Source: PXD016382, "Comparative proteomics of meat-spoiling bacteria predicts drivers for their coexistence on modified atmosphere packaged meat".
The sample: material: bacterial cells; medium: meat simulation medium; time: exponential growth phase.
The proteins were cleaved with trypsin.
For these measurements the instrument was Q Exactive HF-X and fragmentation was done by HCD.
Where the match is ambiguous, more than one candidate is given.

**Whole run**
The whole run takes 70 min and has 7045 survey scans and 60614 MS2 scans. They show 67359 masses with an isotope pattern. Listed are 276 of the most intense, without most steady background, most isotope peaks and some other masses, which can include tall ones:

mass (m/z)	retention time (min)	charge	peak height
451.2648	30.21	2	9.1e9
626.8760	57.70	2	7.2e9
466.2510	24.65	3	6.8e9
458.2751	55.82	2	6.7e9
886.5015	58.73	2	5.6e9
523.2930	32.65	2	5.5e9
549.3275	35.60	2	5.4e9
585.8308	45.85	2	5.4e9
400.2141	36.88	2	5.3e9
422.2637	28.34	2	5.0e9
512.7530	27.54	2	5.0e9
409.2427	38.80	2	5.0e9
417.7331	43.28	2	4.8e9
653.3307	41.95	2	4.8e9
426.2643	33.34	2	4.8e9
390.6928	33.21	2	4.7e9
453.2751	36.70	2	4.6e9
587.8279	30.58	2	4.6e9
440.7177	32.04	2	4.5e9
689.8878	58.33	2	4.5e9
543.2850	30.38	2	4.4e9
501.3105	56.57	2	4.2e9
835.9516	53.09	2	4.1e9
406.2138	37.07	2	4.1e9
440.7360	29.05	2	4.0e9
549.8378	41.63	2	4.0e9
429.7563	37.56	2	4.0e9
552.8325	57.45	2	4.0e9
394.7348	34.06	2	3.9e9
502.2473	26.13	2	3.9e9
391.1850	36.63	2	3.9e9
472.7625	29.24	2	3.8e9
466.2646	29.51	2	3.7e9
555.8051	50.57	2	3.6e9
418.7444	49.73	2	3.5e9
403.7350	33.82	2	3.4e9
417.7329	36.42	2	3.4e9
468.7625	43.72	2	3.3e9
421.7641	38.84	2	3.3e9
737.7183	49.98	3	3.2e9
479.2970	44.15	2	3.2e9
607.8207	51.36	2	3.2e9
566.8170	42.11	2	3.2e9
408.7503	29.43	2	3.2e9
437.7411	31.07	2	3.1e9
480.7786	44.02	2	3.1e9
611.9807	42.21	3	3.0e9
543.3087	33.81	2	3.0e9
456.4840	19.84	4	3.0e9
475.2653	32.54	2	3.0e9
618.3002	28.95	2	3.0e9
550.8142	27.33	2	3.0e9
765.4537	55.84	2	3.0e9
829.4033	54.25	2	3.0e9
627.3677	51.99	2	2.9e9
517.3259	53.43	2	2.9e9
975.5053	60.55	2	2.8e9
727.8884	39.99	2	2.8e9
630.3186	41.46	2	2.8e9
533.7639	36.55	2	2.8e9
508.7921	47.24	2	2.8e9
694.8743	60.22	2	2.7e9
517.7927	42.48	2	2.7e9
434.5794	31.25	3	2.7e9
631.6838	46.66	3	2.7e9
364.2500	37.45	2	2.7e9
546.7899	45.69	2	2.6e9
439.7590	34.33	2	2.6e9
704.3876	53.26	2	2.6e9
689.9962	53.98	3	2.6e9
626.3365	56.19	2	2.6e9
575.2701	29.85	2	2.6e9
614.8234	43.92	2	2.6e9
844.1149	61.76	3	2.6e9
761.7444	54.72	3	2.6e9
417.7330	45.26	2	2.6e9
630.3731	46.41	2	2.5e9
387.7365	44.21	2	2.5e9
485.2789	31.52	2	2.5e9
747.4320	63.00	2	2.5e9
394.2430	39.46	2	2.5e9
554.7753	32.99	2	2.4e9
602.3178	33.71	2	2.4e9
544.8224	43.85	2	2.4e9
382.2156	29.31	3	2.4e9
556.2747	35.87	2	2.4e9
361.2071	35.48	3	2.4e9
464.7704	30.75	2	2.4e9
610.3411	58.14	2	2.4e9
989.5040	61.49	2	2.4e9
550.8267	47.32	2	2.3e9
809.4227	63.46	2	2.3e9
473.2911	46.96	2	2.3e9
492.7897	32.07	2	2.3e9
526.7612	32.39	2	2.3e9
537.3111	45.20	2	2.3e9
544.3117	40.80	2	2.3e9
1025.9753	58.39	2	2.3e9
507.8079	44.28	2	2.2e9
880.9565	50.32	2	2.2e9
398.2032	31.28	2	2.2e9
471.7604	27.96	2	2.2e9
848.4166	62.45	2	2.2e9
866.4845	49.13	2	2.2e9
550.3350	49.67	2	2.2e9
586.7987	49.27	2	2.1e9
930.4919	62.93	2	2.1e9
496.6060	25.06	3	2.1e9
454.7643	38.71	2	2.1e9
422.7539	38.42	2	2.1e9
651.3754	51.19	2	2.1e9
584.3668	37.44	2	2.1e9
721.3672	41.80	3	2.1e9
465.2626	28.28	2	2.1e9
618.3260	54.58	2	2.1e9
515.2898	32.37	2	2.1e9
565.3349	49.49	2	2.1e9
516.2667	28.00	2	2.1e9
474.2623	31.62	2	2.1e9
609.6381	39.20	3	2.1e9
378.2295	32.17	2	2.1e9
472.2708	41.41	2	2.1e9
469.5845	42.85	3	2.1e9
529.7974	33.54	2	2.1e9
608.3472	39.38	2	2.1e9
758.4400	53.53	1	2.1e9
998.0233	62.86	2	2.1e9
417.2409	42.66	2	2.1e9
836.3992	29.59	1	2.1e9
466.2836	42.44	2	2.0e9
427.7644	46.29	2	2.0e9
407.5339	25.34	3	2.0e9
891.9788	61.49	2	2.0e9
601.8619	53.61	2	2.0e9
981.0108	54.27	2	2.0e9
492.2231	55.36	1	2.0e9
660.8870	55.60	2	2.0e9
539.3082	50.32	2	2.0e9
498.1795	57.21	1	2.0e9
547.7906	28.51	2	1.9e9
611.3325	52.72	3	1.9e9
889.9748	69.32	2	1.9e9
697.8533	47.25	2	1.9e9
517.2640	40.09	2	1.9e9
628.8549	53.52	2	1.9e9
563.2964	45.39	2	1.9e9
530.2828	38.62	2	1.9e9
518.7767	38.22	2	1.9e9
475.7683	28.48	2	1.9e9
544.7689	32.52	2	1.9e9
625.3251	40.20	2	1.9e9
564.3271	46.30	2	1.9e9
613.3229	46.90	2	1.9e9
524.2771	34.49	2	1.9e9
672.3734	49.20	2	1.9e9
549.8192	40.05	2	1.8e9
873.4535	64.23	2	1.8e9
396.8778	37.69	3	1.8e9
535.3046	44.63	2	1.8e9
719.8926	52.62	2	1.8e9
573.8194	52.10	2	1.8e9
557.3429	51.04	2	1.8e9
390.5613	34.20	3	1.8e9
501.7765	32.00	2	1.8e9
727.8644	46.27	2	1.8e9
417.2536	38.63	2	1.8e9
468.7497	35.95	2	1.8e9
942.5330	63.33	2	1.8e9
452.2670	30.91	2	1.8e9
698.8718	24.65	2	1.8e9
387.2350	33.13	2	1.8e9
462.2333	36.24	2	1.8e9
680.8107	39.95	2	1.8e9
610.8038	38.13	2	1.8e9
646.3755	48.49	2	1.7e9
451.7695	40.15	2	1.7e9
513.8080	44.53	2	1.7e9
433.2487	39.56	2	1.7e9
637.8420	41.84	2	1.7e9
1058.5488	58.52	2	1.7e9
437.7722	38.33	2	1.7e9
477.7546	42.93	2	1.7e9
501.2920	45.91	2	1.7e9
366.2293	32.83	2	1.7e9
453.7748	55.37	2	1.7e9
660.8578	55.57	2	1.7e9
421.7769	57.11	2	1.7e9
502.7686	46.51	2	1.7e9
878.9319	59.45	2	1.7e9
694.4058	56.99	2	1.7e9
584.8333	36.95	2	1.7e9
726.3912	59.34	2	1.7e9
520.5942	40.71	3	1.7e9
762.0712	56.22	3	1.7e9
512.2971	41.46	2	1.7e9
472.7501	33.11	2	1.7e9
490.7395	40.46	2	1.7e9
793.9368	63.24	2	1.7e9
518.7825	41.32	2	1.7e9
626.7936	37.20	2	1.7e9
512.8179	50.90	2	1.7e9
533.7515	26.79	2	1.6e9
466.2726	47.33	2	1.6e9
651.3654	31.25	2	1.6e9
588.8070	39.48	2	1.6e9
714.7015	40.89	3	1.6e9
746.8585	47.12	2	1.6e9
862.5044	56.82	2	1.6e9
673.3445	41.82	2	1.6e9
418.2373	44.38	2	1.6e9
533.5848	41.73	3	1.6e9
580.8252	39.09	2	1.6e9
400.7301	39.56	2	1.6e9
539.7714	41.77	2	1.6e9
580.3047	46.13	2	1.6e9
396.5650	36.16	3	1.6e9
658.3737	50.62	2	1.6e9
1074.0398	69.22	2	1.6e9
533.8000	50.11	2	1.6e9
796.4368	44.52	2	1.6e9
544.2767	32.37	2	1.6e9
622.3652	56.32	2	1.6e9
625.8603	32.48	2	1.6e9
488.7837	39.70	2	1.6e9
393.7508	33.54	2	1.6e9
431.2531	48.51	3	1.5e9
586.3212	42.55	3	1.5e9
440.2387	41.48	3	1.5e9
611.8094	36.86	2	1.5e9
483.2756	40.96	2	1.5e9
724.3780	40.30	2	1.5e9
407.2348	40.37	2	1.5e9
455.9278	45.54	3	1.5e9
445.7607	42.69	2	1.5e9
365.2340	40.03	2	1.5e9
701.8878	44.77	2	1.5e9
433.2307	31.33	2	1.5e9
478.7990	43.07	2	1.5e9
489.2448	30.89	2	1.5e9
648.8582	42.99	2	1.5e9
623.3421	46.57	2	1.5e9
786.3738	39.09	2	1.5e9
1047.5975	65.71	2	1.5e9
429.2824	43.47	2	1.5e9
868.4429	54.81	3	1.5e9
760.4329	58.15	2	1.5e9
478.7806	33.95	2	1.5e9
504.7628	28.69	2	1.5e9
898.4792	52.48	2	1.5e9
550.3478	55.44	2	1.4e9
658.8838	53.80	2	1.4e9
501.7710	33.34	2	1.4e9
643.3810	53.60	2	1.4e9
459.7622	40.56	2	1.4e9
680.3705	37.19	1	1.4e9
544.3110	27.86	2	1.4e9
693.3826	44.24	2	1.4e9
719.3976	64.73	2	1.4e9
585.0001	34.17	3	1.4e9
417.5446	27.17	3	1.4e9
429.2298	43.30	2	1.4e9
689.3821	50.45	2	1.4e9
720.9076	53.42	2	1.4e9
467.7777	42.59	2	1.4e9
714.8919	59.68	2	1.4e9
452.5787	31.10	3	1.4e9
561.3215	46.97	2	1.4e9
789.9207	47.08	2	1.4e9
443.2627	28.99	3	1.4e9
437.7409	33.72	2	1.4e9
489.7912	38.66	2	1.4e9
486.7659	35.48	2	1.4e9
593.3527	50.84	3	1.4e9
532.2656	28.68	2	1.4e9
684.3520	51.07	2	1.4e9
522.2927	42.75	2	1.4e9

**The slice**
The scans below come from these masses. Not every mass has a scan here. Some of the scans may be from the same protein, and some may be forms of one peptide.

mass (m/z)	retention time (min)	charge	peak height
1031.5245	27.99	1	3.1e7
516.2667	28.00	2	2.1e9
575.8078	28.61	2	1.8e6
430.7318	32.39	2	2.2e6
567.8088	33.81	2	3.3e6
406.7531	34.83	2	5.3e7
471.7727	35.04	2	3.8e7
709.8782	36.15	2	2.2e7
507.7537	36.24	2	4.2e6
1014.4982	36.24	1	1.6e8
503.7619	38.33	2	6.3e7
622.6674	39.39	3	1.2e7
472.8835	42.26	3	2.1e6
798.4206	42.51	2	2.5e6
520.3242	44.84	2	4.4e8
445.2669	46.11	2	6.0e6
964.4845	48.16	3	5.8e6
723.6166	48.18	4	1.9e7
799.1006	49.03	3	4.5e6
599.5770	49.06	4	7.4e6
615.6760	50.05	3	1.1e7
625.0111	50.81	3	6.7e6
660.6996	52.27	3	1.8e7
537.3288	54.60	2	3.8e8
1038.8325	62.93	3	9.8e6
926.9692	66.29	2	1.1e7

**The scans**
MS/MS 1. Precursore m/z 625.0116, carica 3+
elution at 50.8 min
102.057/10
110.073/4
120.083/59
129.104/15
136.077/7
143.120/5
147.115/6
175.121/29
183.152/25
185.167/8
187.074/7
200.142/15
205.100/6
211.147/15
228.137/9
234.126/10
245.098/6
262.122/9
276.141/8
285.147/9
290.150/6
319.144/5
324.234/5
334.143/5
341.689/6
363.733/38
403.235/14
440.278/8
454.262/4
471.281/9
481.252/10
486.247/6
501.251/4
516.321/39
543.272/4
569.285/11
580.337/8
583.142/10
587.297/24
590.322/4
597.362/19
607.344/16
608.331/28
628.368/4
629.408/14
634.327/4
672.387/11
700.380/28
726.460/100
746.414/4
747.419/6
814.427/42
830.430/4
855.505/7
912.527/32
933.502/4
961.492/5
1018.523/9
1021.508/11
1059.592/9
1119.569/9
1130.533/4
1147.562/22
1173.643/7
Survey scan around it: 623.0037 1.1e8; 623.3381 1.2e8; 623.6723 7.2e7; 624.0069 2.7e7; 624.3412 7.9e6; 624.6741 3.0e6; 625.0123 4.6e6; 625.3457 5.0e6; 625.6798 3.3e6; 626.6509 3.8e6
Peak labels: y(1) at 175.121, y(2) at 290.150, y(3) at 403.235, y(4) at 516.321, y(5) at 629.408, y(6) at 726.460, y(6) 2+ at 363.733, y(7) at 855.505, y(8) at 912.527, y(9) at 1059.592, y(10) at 1173.643, b(4) at 486.247, b(5) at 587.297, b(6) at 700.380, b(7) at 814.427, b(8) at 961.492, b(8) 2+ at 481.252, b(9) at 1018.523, b(10) at 1147.562, b(5)-H2O at 569.285, b(5)-H2O 2+ at 285.147, b(6)-H2O 2+ at 341.689, b(9)-NH3 2+ at 501.251, b(10)-NH3 at 1130.533, a(6) at 672.387, a(8) at 933.502, a(10) at 1119.569, PI-CO internal at 183.152, GE internal at 187.074, IN-CO internal at 200.142, FG internal at 205.100, PI internal at 211.147, IN internal at 228.137, NF-CO internal at 234.126, NF internal at 262.122, NFG internal at 319.144, PII internal at 324.234, FGE internal at 334.143, imm E at 102.057, imm F at 120.083
Peptide matches:
* RNNTTINFGEPIIIDR (0.99)
From: 1-acyl-sn-glycerol-3-phosphate acyltransferase (C122C_1238, A0A9Q3SZD6)

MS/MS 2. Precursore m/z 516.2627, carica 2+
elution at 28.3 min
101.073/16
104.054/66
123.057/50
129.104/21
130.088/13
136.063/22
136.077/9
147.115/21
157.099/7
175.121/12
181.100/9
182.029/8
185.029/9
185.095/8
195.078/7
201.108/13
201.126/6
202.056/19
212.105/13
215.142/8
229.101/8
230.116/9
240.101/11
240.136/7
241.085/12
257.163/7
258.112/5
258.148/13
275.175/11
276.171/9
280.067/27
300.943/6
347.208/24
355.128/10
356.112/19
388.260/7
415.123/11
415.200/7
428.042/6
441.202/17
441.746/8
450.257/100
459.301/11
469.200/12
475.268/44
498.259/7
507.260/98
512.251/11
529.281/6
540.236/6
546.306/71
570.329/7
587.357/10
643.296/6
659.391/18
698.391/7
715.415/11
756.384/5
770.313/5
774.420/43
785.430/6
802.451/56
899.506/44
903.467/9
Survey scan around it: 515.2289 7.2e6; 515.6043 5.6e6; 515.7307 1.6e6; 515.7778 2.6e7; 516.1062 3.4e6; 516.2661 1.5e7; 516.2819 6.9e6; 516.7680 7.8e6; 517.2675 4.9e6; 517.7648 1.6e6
Peak labels: y(1) at 175.121, y(2) at 276.171, y(3) at 347.208, y(4) at 475.268, y(5) at 546.306, y(6) at 659.391, y(7) at 774.420, y(8) at 903.467, b(2) at 258.112, y(5)-NH3 at 529.281, b(2)-H2O at 240.101, b(2)-NH3 at 241.085, b(3)-H2O at 355.128, b(3)-NH3 at 356.112, b(4)-NH3 at 469.200, b(5)-NH3 at 540.236, a(1) at 101.073, a(2) at 230.116, prec-H2O 2+ at 507.260
Peptide matches:
* QEDLAQATR (0.90)
From: Divalent metal cation transporter MntH (mntH, A0A9Q3XUJ1)

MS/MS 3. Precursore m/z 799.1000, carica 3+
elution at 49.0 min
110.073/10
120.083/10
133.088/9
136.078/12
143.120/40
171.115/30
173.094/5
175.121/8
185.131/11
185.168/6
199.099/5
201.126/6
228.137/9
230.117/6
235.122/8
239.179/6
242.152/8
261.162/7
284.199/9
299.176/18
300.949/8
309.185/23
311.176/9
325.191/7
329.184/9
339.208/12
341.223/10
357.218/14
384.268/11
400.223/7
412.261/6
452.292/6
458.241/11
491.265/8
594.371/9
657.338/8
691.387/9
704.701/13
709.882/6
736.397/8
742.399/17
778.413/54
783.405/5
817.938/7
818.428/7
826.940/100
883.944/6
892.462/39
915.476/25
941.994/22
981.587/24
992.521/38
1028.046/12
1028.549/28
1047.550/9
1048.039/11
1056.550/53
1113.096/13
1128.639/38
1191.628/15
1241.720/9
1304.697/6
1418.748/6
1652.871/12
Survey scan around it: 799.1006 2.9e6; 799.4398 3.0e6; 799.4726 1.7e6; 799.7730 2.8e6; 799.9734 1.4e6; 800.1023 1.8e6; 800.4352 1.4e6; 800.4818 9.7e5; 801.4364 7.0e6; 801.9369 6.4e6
Peak labels: y(1) at 175.121, y(4) at 491.265, y(6) at 691.387, y(7) at 778.413, y(8) at 915.476, y(8) 2+ at 458.241, y(10) at 1191.628, y(12) at 1418.748, y(12) 2+ at 709.882, y(14) at 1652.871, y(14) 2+ at 826.940, y(15) 2+ at 892.462, y(16) 2+ at 941.994, y(17) 2+ at 992.521, y(18) 2+ at 1028.046, y(19) 2+ at 1056.550, y(19) 3+ at 704.701, y(20) 2+ at 1113.096, y(20) 3+ at 742.399, b(2) at 171.115, b(3) at 284.199, b(4) at 341.223, b(5) at 412.261, y(14)-H2O 2+ at 817.938, y(14)-NH3 2+ at 818.428, y(15)-NH3 2+ at 883.944, y(19)-H2O 2+ at 1047.550, y(19)-NH3 2+ at 1048.039, b(7)-H2O at 594.371, a(2) at 143.120, a(5) at 384.268, AT internal at 173.094, TV internal at 201.126, NL internal at 228.137, QT internal at 230.117, PH internal at 235.122, IGA internal at 242.152, ISQ-H2O internal at 311.176, ISQ internal at 329.184, imm H at 110.073, imm Y at 136.078, y(18) 2+ isotope at 1028.549
Peptide matches:
* GIIGATVMPHNLYLHSSISQTR (0.99)
From: Divalent metal cation transporter MntH (mntH, A0A9Q3XUJ1)

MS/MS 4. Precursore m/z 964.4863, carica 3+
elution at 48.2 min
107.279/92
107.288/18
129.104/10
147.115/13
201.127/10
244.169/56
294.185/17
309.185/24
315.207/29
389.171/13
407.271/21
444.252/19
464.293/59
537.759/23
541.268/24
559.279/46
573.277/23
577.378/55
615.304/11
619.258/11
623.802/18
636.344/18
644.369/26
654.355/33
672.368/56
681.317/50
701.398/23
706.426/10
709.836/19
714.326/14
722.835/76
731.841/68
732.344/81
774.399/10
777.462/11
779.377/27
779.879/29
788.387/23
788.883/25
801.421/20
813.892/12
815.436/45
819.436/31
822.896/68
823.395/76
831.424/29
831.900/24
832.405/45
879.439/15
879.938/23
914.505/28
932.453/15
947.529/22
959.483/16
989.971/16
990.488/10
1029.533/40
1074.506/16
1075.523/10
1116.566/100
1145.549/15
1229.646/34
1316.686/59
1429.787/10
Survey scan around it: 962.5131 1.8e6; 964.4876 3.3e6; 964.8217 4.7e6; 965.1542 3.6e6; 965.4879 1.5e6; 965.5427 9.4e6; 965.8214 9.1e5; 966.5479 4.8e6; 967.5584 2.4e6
Peak labels: y(1) at 147.115, y(2) at 244.169, y(3) at 315.207, y(4) at 444.252, y(6) at 644.369, y(7) at 701.398, y(8) at 815.436, y(9) at 914.505, y(10) at 1029.533, y(11) at 1116.566, y(12) at 1229.646, y(13) at 1316.686, b(6) at 732.344, b(7) at 831.424, b(8) at 959.483, b(9) at 1074.506, b(9) 2+ at 537.759, b(10) at 1145.549, b(10) 2+ at 573.277, b(11) 2+ at 623.802, b(12) 2+ at 681.317, b(13) 2+ at 731.841, b(14) 2+ at 788.387, b(15) 2+ at 831.900, y(1)-H2O at 129.104, b(13)-H2O 2+ at 722.835, b(14)-H2O 2+ at 779.377, b(15)-H2O 2+ at 822.896, b(16)-H2O 2+ at 879.439, LS internal at 201.127, ATDT internal at 389.171, b(14)-H2O 2+ isotope at 779.879, b(14) 2+ isotope at 788.883, b(15)-H2O 2+ isotope at 823.395, b(15) 2+ isotope at 832.405, b(16)-H2O 2+ isotope at 879.938
Peptide matches:
* TQDHHIVQDATDTLSLSDVNGSIEAPK (0.99)
From: a variant or close relative of Divalent metal cation transporter MntH (mntH, A0A9Q3XUJ1)

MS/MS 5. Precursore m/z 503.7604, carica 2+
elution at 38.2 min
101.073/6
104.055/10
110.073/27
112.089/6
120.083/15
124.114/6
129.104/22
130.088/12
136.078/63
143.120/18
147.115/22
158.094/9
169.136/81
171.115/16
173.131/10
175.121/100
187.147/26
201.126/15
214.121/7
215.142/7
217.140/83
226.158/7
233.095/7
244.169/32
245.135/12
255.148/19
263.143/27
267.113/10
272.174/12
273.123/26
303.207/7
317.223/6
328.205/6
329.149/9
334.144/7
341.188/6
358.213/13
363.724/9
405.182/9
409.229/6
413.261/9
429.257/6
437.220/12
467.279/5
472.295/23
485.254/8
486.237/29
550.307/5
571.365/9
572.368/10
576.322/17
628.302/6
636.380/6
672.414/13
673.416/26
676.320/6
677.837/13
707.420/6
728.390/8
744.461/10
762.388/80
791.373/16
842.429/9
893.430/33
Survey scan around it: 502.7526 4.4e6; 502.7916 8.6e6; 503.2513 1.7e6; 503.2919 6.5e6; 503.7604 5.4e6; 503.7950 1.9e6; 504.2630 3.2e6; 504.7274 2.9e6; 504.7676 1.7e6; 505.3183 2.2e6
Peak labels: y(1) at 147.115, y(2) at 244.169, y(3) at 358.213, y(5) at 576.322, y(7) at 762.388, y(8) at 893.430, b(2) at 245.135, y(1)-H2O at 129.104, y(1)-NH3 at 130.088, y(2)-H2O at 226.158, y(3)-NH3 at 341.188, a(2) at 217.140, GEF internal at 334.144, GEFA internal at 405.182, imm M at 104.055, imm F at 120.083
Peptide matches:
* IMGEFANPK (0.99)
From: Divalent metal cation transporter MntH (mntH, A0A9Q3XUJ1)

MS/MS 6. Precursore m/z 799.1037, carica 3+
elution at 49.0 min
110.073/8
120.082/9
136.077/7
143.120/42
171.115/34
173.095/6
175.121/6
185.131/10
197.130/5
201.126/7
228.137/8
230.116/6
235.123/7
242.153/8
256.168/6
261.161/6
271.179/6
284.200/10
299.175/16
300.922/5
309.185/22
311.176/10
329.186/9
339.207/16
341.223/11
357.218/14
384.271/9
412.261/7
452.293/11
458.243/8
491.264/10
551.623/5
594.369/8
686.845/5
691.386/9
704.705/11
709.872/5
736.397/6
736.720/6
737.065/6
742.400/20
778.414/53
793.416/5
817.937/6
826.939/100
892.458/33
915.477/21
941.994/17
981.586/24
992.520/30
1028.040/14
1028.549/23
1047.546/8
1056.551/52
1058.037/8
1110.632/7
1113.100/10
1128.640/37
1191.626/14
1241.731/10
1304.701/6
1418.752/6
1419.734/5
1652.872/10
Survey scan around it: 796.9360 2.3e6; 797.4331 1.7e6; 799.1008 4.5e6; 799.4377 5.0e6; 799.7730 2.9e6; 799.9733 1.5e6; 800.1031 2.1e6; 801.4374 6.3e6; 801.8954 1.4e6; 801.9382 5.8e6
Same precursor as scan 3 and at about the same time. Recurring here: that scan's y(15) 2+, y(16) 2+, y(17) 2+, y(18) 2+, y(19) 2+, y(19) 3+, y(20) 2+ and y(20) 3+.
Peak labels: y(1) at 175.121, y(4) at 491.264, y(6) at 691.386, y(7) at 778.414, y(8) at 915.477, y(8) 2+ at 458.243, y(10) at 1191.626, y(11) at 1304.701, y(12) at 1418.752, y(14) at 1652.872, y(14) 2+ at 826.939, y(15) 2+ at 892.458, y(16) 2+ at 941.994, y(17) 2+ at 992.520, y(18) 2+ at 1028.040, y(19) 2+ at 1056.551, y(19) 3+ at 704.705, y(20) 2+ at 1113.100, y(20) 3+ at 742.400, b(2) at 171.115, b(3) at 284.200, b(4) at 341.223, b(5) at 412.261, y(14)-H2O 2+ at 817.937, y(19)-H2O 2+ at 1047.546, b(7)-H2O at 594.369, a(2) at 143.120, AT internal at 173.095, TV internal at 201.126, NL internal at 228.137, QT internal at 230.116, PH internal at 235.123, IGA internal at 242.153, ISQ-H2O internal at 311.176, ISQ internal at 329.186, imm H at 110.073, imm Y at 136.077, y(18) 2+ isotope at 1028.549
Peptide matches:
* GIIGATVMPHNLYLHSSISQTR (0.99)
From: Divalent metal cation transporter MntH (mntH, A0A9Q3XUJ1)

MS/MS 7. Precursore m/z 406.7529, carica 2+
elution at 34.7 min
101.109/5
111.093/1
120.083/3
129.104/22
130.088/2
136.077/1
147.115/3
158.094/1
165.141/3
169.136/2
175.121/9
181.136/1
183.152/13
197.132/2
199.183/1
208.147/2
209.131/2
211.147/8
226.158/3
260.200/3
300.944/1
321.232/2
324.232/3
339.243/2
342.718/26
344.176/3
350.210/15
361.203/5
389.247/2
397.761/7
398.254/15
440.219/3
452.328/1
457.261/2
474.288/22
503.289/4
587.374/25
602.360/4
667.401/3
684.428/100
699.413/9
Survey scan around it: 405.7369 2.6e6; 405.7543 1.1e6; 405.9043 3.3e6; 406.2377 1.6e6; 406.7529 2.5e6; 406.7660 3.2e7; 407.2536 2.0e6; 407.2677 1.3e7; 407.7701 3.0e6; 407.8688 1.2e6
Peak labels: y(1) at 147.115, y(2) at 260.200, y(3) at 389.247, y(4) at 503.289, y(5) at 602.360, y(6) at 699.413, y(6) 2+ at 350.210, b(2) at 211.147, y(1)-H2O at 129.104, y(1)-NH3 at 130.088, a(2) at 183.152, imm K at 101.109
Peptide matches:
* IPVNELK (0.99)
From: 1-acyl-sn-glycerol-3-phosphate acyltransferase (C122C_1238, A0A9Q3SZD6)

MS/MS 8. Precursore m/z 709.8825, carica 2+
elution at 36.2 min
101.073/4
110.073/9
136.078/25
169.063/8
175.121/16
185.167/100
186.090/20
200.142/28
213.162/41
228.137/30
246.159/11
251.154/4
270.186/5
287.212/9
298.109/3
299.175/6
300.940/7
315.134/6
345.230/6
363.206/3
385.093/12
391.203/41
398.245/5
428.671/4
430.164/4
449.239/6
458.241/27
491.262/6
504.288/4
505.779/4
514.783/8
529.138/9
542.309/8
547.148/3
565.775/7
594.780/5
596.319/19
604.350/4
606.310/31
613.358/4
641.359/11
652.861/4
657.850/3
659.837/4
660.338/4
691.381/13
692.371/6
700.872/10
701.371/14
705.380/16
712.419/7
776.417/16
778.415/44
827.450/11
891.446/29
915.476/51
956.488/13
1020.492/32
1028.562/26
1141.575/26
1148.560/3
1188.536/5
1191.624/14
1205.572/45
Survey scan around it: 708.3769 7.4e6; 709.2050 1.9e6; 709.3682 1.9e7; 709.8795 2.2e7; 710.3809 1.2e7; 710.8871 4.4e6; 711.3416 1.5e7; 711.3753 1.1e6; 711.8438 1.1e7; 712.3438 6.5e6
Compared with scan 3, this peptide measures about 976.53 Da lighter. The peaks in common include scan 3's y(1), y(4), y(6), y(7), y(8), y(8) 2+ and y(10).
Peak labels: y(1) at 175.121, y(4) at 491.262, y(5) at 604.350, y(6) at 691.381, y(7) at 778.415, y(8) at 915.476, y(8) 2+ at 458.241, y(9) at 1028.562, y(9) 2+ at 514.783, y(10) at 1191.624, y(10) 2+ at 596.319, y(11) 2+ at 652.861, b(2) at 228.137, b(3) at 391.203, b(4) at 504.288, y(8)-H2O 2+ at 449.239, y(9)-H2O 2+ at 505.779, a(2) at 200.142, a(3) at 363.206, prec-H2O 2+ at 700.872, prec-NH3 2+ at 701.371, LH internal at 251.154, imm Q at 101.073, imm H at 110.073, imm Y at 136.078
Peptide matches:
* NLYLHSSISQTR (0.99)
From: Divalent metal cation transporter MntH (mntH, A0A9Q3XUJ1)

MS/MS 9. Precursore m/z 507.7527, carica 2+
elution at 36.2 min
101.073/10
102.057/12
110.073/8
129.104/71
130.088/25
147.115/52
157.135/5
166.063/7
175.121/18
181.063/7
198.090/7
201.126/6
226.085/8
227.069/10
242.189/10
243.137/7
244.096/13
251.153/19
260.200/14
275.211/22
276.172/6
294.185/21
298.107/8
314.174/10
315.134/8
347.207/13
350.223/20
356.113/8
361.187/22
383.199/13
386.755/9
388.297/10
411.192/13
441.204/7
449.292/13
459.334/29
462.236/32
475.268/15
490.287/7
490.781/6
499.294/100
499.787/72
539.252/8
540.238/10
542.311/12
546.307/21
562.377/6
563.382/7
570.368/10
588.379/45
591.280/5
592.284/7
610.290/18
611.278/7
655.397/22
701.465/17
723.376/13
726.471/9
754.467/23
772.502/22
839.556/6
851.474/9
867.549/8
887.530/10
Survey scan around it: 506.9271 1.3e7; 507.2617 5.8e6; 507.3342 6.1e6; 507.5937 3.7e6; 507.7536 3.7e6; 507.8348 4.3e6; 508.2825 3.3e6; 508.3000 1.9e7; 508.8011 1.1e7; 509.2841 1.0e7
Against scan 2, the neutral mass is about 17.02 Da lighter. The peaks in common include scan 2's y(1), y(2), y(3), y(4) and y(5).
Peak labels: y(1) at 175.121, y(2) at 276.172, y(3) at 347.207, y(4) at 475.268, y(5) at 546.307, b(3) at 356.113, b(5) at 540.238, imm Q at 101.073, imm E at 102.057
Peptide matches:
* (-17.03)-QEDLAQATR (0.90)
From: Divalent metal cation transporter MntH (mntH, A0A9Q3XUJ1)

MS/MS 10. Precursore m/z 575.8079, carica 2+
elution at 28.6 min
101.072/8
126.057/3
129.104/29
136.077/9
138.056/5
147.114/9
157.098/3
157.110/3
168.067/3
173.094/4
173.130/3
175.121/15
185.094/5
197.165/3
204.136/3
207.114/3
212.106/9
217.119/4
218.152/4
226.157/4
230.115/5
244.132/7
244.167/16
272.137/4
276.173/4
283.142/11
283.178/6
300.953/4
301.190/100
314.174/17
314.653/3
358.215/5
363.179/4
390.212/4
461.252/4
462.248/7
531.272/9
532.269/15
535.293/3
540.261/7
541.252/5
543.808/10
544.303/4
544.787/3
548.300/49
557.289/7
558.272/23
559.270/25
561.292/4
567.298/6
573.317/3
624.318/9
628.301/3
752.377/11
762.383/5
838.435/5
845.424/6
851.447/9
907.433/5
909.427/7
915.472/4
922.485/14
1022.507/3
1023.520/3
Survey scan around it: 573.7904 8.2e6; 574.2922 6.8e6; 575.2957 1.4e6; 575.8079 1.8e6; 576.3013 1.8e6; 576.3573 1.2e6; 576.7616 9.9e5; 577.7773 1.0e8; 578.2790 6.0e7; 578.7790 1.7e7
Relative to scan 5, the neutral mass is about 144.10 Da heavier. Shared peaks include that scan's y(1), y(2), y(3) and y(7).
Peak labels: y(1) at 147.114, y(2) at 244.167, y(3) at 358.215, y(7) at 762.383, y(8) at 909.427, y(9) at 1022.507, b(8) at 907.433, y(1)-H2O at 129.104, y(2)-H2O at 226.157, y(8)-CH4SO at 845.424, b(5)-H2O at 557.289, b(5)-NH3 at 558.272, prec-CH4SO 2+ at 543.808, prec-NH3 2+ at 567.298
Peptide matches:
* KIM(+15.99)GEFANPK (0.90)
From: Divalent metal cation transporter MntH (mntH, A0A9Q3XUJ1)

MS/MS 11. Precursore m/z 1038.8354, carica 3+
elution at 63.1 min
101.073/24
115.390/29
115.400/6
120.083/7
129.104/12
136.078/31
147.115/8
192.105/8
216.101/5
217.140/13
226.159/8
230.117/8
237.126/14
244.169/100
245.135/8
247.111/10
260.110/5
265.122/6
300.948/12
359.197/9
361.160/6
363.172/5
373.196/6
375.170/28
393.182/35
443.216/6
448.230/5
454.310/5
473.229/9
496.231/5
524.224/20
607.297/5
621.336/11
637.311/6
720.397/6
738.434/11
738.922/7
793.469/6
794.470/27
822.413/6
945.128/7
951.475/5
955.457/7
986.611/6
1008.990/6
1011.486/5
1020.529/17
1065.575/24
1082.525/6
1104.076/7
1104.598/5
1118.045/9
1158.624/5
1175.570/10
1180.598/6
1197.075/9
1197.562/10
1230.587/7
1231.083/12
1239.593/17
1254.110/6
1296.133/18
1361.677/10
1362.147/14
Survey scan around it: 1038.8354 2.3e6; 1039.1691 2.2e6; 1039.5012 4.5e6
Peak labels: y(1) at 147.115, y(2) at 244.169, y(3) at 359.197, y(5) at 621.336, y(6) at 720.397, y(9) at 1065.575, y(10) at 1180.598, y(16) 2+ at 951.475, y(17) 2+ at 1008.990, y(18) 2+ at 1082.525, y(19) 2+ at 1118.045, y(20) 2+ at 1175.570, y(21) 2+ at 1239.593, y(22) 2+ at 1296.133, y(23) 2+ at 1361.677, b(2) at 265.122, b(3) at 393.182, b(4) at 524.224, b(5) at 637.311, y(1)-H2O at 129.104, y(2)-H2O at 226.159, y(21)-H2O 2+ at 1230.587, y(21)-NH3 2+ at 1231.083, b(2)-H2O at 247.111, b(3)-H2O at 375.170, a(2) at 237.126, a(4) at 496.231, MI-CO internal at 217.140, TQ internal at 230.117, MI internal at 245.135, QM internal at 260.110, TQM internal at 361.160, QMI internal at 373.196, imm Q at 101.073, imm F at 120.083, imm Y at 136.078
Peptide matches:
* YTQMIQDAFDQLDHEVDPTFVYVDPK (0.99)
From: 1-acyl-sn-glycerol-3-phosphate acyltransferase (C122C_1238, A0A9Q3SZD6)

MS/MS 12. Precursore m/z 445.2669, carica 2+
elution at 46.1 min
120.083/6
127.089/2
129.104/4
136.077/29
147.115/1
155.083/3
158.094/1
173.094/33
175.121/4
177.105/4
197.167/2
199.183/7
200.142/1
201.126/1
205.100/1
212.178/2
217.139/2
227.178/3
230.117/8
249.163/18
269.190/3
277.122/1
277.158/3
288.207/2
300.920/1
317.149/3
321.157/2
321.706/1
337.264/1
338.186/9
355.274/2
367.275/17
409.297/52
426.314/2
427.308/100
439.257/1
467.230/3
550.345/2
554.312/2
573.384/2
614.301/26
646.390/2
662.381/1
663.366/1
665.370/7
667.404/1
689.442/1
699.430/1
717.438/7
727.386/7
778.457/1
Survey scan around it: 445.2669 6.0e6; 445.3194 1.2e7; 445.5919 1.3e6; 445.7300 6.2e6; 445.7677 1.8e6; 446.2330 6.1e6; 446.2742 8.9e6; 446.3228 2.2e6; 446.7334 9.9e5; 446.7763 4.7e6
Peak labels: y(2) at 173.094, y(3) at 230.117, y(4) at 317.149, b(3) at 355.274, b(4) at 426.314, b(5) at 573.384, b(7) at 717.438, y(2)-H2O at 155.083, b(3)-H2O at 337.264, b(6)-H2O 2+ at 321.706, b(7)-H2O at 699.430, a(7) at 689.442, imm F at 120.083
Peptide matches:
* KLLAFSGPG (0.99)
From: Divalent metal cation transporter MntH (mntH, A0A9Q3XUJ1)

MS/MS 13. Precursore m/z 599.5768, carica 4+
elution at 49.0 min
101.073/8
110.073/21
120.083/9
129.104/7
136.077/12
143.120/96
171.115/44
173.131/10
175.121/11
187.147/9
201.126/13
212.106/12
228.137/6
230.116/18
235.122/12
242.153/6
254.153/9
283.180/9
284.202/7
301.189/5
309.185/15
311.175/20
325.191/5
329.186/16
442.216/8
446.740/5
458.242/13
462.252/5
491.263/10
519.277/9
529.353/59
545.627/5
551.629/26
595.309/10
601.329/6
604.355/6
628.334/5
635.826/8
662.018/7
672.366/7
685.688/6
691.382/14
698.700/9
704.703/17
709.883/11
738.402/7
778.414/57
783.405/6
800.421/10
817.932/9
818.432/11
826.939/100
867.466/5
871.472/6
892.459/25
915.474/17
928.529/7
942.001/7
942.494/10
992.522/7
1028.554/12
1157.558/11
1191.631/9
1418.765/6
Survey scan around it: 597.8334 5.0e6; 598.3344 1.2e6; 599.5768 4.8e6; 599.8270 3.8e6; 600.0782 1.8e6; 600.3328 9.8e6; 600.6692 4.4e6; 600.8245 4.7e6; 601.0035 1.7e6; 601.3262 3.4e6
The same neutral mass as scan 3, at another charge and at about the same time. The peaks in common include scan 3's y(10), y(12), y(12) 2+, y(14) 2+, y(15) 2+, y(16) 2+, y(17) 2+ and y(19) 3+.
Peak labels: y(1) at 175.121, y(4) at 491.263, y(5) at 604.355, y(6) at 691.382, y(7) at 778.414, y(8) at 915.474, y(8) 2+ at 458.242, y(9) at 1028.554, y(10) at 1191.631, y(12) at 1418.765, y(12) 2+ at 709.883, y(13) 3+ at 519.277, y(14) 2+ at 826.939, y(14) 3+ at 551.629, y(15) 2+ at 892.459, y(15) 3+ at 595.309, y(16) 2+ at 942.001, y(16) 3+ at 628.334, y(17) 2+ at 992.522, y(17) 3+ at 662.018, y(19) 3+ at 704.703, b(2) at 171.115, b(3) at 284.202, y(14)-H2O 2+ at 817.932, y(14)-NH3 2+ at 818.432, a(2) at 143.120, TV-CO internal at 173.131, TV internal at 201.126, QT-H2O internal at 212.106, NL internal at 228.137, QT internal at 230.116, PH internal at 235.122, IGA internal at 242.153, ISQ-H2O internal at 311.175, ISQ internal at 329.186, PHNL internal at 462.252, PHNLYL internal at 738.402, imm Q at 101.073, imm H at 110.073, imm Y at 136.077
Peptide matches:
* GIIGATVMPHNLYLHSSISQTR (0.99)
From: Divalent metal cation transporter MntH (mntH, A0A9Q3XUJ1)

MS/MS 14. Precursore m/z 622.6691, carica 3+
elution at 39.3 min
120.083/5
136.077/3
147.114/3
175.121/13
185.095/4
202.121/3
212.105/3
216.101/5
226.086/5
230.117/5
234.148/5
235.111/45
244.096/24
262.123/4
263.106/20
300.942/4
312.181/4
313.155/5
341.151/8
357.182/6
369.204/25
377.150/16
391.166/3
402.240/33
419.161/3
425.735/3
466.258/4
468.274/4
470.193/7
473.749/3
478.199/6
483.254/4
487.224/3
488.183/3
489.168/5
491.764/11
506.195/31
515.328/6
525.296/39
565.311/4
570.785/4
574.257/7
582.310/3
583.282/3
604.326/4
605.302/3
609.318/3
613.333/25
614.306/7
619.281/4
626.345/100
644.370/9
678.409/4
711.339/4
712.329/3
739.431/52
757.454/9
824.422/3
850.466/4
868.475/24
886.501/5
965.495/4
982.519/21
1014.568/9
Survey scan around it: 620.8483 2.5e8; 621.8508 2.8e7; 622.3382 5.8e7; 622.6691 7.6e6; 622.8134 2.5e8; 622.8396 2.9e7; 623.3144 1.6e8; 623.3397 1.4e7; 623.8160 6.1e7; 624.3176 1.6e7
Peak labels: y(1) at 175.121, y(2) at 312.181, y(4) at 466.258, y(5) at 565.311, y(6) at 678.409, b(2) 2+ at 136.077
Peptide matches:
* NRIPTDDNYVLVGPHR (0.40)
From: 1-acyl-sn-glycerol-3-phosphate acyltransferase (C122C_1238, A0A9Q3SZD6), if the peptide is right

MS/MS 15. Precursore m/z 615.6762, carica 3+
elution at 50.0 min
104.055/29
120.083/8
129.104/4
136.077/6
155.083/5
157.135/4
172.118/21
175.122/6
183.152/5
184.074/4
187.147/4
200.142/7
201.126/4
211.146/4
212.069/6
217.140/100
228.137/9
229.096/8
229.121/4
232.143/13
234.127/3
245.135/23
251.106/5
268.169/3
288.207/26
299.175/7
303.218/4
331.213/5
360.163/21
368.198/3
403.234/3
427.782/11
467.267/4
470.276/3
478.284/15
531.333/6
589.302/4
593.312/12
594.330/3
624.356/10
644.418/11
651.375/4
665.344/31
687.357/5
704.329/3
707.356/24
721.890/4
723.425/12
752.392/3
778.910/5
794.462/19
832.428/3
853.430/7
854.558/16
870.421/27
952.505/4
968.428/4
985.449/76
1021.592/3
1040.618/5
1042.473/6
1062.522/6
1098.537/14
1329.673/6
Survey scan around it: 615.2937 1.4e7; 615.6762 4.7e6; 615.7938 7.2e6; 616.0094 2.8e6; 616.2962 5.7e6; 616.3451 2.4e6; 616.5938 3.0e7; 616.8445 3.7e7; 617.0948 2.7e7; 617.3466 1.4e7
Peak labels: y(2) at 303.218, y(4) at 531.333, y(5) at 644.418, y(7) at 854.558, y(7) 2+ at 427.782, y(9) at 1040.618, y(11) 2+ at 651.375, b(2) at 229.096, y(1)-H2O at 129.104, b(2)-NH3 at 212.069, imm F at 120.083
Peptide matches:
* NNTTINFGEPIIIDRK (0.90)
From: 1-acyl-sn-glycerol-3-phosphate acyltransferase (C122C_1238, A0A9Q3SZD6)
Looks chimeric with: KGVNAPGVAINLPGITEKDADDIR [z=4] - y(1) at 175.122, y(2) at 288.207, y(3) at 403.234, b(5) at 470.276, y(5) at 589.302, b(7) at 624.356, y(6) at 704.329, b(8) at 723.425, b(9) at 794.462, y(7) at 832.428, b(11) at 1021.592, y(9) at 1062.522

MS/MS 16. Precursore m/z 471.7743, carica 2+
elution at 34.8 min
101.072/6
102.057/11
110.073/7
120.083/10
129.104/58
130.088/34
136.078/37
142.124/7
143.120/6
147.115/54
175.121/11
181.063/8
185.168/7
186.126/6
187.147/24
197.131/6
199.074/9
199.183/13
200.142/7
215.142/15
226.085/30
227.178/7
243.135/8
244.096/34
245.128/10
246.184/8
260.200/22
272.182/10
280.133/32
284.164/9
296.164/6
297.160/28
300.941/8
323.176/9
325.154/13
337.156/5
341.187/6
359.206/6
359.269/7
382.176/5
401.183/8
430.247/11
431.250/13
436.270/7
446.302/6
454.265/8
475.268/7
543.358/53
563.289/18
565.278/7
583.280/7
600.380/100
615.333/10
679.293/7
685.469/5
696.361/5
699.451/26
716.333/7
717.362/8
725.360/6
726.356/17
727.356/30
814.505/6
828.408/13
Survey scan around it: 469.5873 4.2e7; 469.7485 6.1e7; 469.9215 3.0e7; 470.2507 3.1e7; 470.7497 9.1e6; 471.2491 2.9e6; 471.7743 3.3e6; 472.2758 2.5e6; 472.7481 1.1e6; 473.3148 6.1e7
Peak labels: y(1) at 147.115, y(2) at 260.200, y(3) at 359.269, y(4) at 446.302, y(5) at 543.358, y(5) 2+ at 272.182, y(6) at 600.380, y(7) at 699.451, b(2) at 244.096, y(1)-H2O at 129.104, y(1)-NH3 at 130.088, y(4)-NH3 2+ at 215.142, b(2)-H2O at 226.085, b(3)-H2O at 325.154, b(4)-H2O at 382.176, a(1) at 102.057, PSV internal at 284.164, VGPS internal at 341.187
Peptide matches:
* ENVGPSVIK (0.99)
From: 1-acyl-sn-glycerol-3-phosphate acyltransferase (C122C_1238, A0A9Q3SZD6)

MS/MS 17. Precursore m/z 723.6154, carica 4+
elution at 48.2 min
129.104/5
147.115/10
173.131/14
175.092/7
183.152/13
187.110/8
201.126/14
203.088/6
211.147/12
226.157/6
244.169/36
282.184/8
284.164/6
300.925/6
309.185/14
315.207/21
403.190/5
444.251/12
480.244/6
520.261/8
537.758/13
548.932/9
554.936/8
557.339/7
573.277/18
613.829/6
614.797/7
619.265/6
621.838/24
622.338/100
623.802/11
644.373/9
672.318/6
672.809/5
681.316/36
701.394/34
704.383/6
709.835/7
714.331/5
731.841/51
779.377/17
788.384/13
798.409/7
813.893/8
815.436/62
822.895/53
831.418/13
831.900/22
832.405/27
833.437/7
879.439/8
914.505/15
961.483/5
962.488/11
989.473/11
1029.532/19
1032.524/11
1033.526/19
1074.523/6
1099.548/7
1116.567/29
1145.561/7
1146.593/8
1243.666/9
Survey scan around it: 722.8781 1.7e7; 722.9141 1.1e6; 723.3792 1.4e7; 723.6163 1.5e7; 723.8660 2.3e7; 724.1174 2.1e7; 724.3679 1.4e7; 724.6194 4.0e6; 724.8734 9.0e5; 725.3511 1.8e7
The same neutral mass as scan 4, at another charge and at about the same time. The peaks in common include that scan's y(3), y(4), y(6), y(7), y(8), y(9), y(10) and y(11).
Peak labels: y(1) at 147.115, y(2) at 244.169, y(3) at 315.207, y(4) at 444.251, y(5) at 557.339, y(6) at 644.373, y(7) at 701.394, y(8) at 815.436, y(9) at 914.505, y(10) at 1029.532, y(11) at 1116.567, b(5) at 619.265, b(7) at 831.418, b(8) 2+ at 480.244, b(9) 2+ at 537.758, b(10) 2+ at 573.277, b(11) 2+ at 623.802, b(12) 2+ at 681.316, b(13) 2+ at 731.841, b(14) 2+ at 788.384, b(15) 2+ at 831.900, b(15) 3+ at 554.936, b(18) 2+ at 989.473, y(1)-H2O at 129.104, y(2)-H2O at 226.157, y(8)-NH3 at 798.409, y(11)-NH3 at 1099.548, b(11)-H2O 2+ at 614.797, b(12)-H2O 2+ at 672.318, b(12)-NH3 2+ at 672.809, b(14)-H2O 2+ at 779.377, b(15)-H2O 2+ at 822.895, b(16)-H2O 2+ at 879.439, LS-CO internal at 173.131, LS internal at 201.126, SLSD internal at 403.190, b(15) 2+ isotope at 832.405
Peptide matches:
* TQDHHIVQDATDTLSLSDVNGSIEAPK (0.99)
From: a variant or close relative of Divalent metal cation transporter MntH (mntH, A0A9Q3XUJ1)

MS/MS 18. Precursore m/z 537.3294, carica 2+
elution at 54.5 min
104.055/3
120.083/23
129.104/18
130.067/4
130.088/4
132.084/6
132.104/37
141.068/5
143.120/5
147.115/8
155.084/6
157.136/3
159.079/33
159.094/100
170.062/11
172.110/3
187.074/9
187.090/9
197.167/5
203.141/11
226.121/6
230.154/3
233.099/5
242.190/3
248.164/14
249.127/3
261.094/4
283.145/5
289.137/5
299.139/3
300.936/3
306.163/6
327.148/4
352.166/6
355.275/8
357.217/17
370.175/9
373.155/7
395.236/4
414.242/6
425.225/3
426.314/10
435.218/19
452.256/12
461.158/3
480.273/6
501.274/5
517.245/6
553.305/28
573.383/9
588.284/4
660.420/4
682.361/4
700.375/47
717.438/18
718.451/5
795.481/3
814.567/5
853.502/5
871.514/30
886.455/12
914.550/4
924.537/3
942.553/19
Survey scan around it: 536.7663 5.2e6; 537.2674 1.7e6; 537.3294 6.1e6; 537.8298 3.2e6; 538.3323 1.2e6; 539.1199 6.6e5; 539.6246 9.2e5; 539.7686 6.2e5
Compared with scan 12, this peptide measures about 184.12 Da heavier. The peaks in common include scan 12's b(3), b(4), b(5) and b(7). Shifted by that mass: that scan's y(2) to 357.217 (y(4) here), y(3) to 414.242 (y(5) here), y(4) to 501.274 (y(6) here).
Peak labels: y(1) at 132.104, y(2) at 203.141, y(4) at 357.217, y(5) at 414.242, y(6) at 501.274, b(2) at 242.190, b(3) at 355.275, b(4) at 426.314, b(5) at 573.383, b(6) at 660.420, b(7) at 717.438, b(9) at 871.514, b(10) at 942.553, b(9)-H2O at 853.502, b(10)-H2O at 924.537, PGA internal at 226.121, GPGA internal at 283.145, SGPG internal at 299.139, imm F at 120.083
Peptide matches:
* KLLAFSGPGAL (0.99)
From: Divalent metal cation transporter MntH (mntH, A0A9Q3XUJ1)

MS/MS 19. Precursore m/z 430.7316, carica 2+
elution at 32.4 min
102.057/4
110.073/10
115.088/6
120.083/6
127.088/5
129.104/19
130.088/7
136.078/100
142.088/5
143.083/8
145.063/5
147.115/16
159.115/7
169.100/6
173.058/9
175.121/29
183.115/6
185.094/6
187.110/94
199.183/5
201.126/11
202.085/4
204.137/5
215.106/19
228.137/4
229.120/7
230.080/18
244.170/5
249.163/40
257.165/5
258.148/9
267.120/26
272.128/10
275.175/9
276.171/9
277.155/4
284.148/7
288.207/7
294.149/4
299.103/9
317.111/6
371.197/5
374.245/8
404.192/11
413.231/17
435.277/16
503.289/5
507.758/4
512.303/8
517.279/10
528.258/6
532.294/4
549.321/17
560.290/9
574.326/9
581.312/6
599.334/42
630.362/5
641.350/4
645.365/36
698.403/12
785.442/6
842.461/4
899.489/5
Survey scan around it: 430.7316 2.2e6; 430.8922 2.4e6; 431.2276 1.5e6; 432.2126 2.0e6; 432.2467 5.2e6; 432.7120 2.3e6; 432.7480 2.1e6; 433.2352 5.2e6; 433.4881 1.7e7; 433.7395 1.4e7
Peak labels: y(1) at 175.121, y(2) at 288.207, y(4) at 517.279, y(5) at 630.362, y(6)-H2O 2+ at 371.197
Peptide matches:
* TELDNLR (0.55)
* DLEEARK (0.10)
Different peptides fit this precursor.
From: Uncharacterized protein (RAK27_11735, A0AAW9JXI6, Carnobacterium maltaromaticum), if the peptide is right

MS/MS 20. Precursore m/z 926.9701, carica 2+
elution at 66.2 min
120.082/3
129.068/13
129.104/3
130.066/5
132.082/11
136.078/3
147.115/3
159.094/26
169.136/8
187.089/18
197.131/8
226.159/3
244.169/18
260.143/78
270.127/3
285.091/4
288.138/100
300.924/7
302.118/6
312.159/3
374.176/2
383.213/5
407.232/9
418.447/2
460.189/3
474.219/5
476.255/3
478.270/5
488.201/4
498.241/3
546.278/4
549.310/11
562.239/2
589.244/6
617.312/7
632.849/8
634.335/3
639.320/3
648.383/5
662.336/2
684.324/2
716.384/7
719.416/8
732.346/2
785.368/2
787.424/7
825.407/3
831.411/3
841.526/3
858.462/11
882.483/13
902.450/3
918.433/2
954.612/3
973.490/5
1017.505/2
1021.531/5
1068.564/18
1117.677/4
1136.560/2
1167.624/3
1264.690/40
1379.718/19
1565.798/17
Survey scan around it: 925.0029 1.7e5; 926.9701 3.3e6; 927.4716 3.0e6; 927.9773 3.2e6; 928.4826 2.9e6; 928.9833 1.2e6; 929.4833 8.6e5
Peak labels: y(1) at 147.115, y(2) at 244.169, y(3) at 407.232, y(4) at 478.270, y(5) at 549.310, y(6) at 648.383, y(7) at 719.416, y(8) at 882.483, y(9) at 1068.564, y(10) at 1167.624, y(11) at 1264.690, y(11) 2+ at 632.849, y(12) at 1379.718, y(13) at 1565.798, b(2) at 288.138, b(3) at 474.219, b(4) at 589.244, b(6) at 785.368, y(1)-H2O at 129.104, y(2)-H2O at 226.159, b(2)-H2O at 270.127, a(2) at 260.143, PV-CO internal at 169.136, PV internal at 197.131, WD internal at 302.118, DPV internal at 312.159, PVW internal at 383.213, WWD internal at 488.201, WDPV internal at 498.241, PVWY internal at 546.278, PVWYA internal at 617.312, PVWYAV internal at 716.384, imm Y at 136.078, imm W at 159.094
Peptide matches:
* TWWDPVWYAVAAYPK (0.99)
From: 1-acyl-sn-glycerol-3-phosphate acyltransferase (C122C_1238, A0A9Q3SZD6)

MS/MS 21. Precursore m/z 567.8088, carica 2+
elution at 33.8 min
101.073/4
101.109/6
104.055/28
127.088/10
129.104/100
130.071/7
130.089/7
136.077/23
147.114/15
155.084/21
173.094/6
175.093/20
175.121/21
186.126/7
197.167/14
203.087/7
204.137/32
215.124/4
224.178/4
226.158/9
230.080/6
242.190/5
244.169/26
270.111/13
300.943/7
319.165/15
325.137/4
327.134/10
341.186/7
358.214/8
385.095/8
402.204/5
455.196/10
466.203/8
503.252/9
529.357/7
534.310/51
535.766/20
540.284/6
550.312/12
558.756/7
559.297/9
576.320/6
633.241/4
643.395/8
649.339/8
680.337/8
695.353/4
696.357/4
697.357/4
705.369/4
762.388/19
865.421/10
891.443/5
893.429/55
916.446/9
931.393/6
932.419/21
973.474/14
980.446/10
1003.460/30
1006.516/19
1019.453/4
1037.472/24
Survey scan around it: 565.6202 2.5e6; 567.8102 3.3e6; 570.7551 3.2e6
Compared with scan 10, this peptide measures about 16.00 Da lighter. Recurring here: scan 10's y(1), y(2), y(3) and y(7). Shifted by that mass: that scan's b(8) to 891.443, y(8) to 893.429, y(9) to 1006.516.
Peak labels: y(1) at 147.114, y(2) at 244.169, y(3) at 358.214, y(5) at 576.320, y(6) at 705.369, y(7) at 762.388, y(8) at 893.429, y(9) at 1006.516, b(2) at 242.190, b(5) at 559.297, b(8) at 891.443, y(1)-H2O at 129.104, y(1)-NH3 at 130.089, y(2)-H2O at 226.158, y(3)-NH3 at 341.186, b(2)-H2O at 224.178, a(1) at 101.109, imm M at 104.055
Peptide matches:
* KIMGEFANPK (0.99)
From: Divalent metal cation transporter MntH (mntH, A0A9Q3XUJ1)

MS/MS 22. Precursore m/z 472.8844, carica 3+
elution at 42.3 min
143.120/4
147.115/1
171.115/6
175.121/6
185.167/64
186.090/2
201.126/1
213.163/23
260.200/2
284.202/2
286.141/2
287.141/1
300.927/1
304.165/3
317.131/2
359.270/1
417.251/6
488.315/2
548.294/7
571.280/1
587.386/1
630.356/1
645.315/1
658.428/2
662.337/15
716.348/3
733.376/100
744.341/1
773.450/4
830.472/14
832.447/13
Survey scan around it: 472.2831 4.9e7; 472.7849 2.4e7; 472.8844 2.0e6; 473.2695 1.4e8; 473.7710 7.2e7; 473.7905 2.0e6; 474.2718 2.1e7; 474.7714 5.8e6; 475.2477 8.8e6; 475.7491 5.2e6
Peak labels: no ion series assigned
Peptide matches: not identified

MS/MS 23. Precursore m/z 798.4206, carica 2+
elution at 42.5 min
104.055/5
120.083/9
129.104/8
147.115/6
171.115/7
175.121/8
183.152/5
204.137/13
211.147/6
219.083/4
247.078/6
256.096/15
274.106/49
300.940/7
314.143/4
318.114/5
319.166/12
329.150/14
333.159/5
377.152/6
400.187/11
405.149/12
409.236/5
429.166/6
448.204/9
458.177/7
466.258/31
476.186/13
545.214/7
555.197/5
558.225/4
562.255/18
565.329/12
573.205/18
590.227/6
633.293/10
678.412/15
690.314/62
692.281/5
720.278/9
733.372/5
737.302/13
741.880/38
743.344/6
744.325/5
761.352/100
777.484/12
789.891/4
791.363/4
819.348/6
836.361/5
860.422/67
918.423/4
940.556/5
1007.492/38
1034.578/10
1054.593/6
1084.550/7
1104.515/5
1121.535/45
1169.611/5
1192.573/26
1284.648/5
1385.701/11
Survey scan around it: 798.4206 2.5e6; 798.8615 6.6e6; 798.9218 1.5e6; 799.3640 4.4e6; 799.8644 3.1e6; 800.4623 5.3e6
Peak labels: y(1) at 175.121, y(3) at 409.236, y(4) at 466.258, y(5) at 565.329, y(6) at 678.412, y(7) at 777.484, y(8) at 940.556, y(9) at 1054.593, y(10) at 1169.611, y(12) at 1385.701, y(13) 2+ at 741.880, b(2) at 211.147, b(8) at 918.423, y(13)-NH3 2+ at 733.372, a(2) at 183.152
Peptide matches:
* IPTDDNYVLVGPHR (0.99)
From: 1-acyl-sn-glycerol-3-phosphate acyltransferase (C122C_1238, A0A9Q3SZD6)

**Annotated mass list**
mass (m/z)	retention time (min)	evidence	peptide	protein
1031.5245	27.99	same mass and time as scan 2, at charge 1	QEDLAQATR	mntH
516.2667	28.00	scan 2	QEDLAQATR	mntH
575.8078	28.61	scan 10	KIM(+15.99)GEFANPK	mntH
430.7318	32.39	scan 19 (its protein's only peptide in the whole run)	TELDNLR (uncertain)	Uncharacterized protein (A0AAW9JXI6), if the peptide is right (rests on one peptide)
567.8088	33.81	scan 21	KIMGEFANPK	mntH
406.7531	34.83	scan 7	IPVNELK	1-acyl-sn-glycerol-3-phosphate acyltransferase (A0A9Q3SZD6)
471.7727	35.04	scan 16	ENVGPSVIK	1-acyl-sn-glycerol-3-phosphate acyltransferase (A0A9Q3SZD6)
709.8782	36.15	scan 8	NLYLHSSISQTR	mntH
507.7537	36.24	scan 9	(-17.03)-QEDLAQATR	mntH
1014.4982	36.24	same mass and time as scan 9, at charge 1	(-17.03)-QEDLAQATR	mntH
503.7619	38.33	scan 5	IMGEFANPK	mntH
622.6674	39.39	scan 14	NRIPTDDNYVLVGPHR (only a guess)	1-acyl-sn-glycerol-3-phosphate acyltransferase (A0A9Q3SZD6), if the peptide is right
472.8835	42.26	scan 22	unknown	-
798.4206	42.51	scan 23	IPTDDNYVLVGPHR	1-acyl-sn-glycerol-3-phosphate acyltransferase (A0A9Q3SZD6)
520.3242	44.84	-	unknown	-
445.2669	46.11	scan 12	KLLAFSGPG	mntH
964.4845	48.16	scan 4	TQDHHIVQDATDTLSLSDVNGSIEAPK	a variant or close relative of mntH
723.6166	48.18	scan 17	TQDHHIVQDATDTLSLSDVNGSIEAPK	a variant or close relative of mntH
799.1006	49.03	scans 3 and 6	GIIGATVMPHNLYLHSSISQTR	mntH
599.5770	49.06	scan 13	GIIGATVMPHNLYLHSSISQTR	mntH
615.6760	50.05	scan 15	NNTTINFGEPIIIDRK	1-acyl-sn-glycerol-3-phosphate acyltransferase (A0A9Q3SZD6)
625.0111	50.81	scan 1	RNNTTINFGEPIIIDR	1-acyl-sn-glycerol-3-phosphate acyltransferase (A0A9Q3SZD6)
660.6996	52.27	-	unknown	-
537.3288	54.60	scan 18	KLLAFSGPGAL	mntH
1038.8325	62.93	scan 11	YTQMIQDAFDQLDHEVDPTFVYVDPK	1-acyl-sn-glycerol-3-phosphate acyltransferase (A0A9Q3SZD6)
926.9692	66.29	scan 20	TWWDPVWYAVAAYPK	1-acyl-sn-glycerol-3-phosphate acyltransferase (A0A9Q3SZD6)

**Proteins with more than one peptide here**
- Scans 1, 7, 11, 15, 16, 20 and 23: 7 peptides of 1-acyl-sn-glycerol-3-phosphate acyltransferase (C122C_1238, A0A9Q3SZD6). These scans cover residues 30-58, 89-104, 155-171 and 182-207 of its 211 residues. Scan 14 may belong here too.
- Scans 2, 3, 4, 5, 6, 8, 9, 10, 12, 13, 17, 18 and 21: 8 peptides of Divalent metal cation transporter MntH (mntH, A0A9Q3XUJ1) or of its close relatives.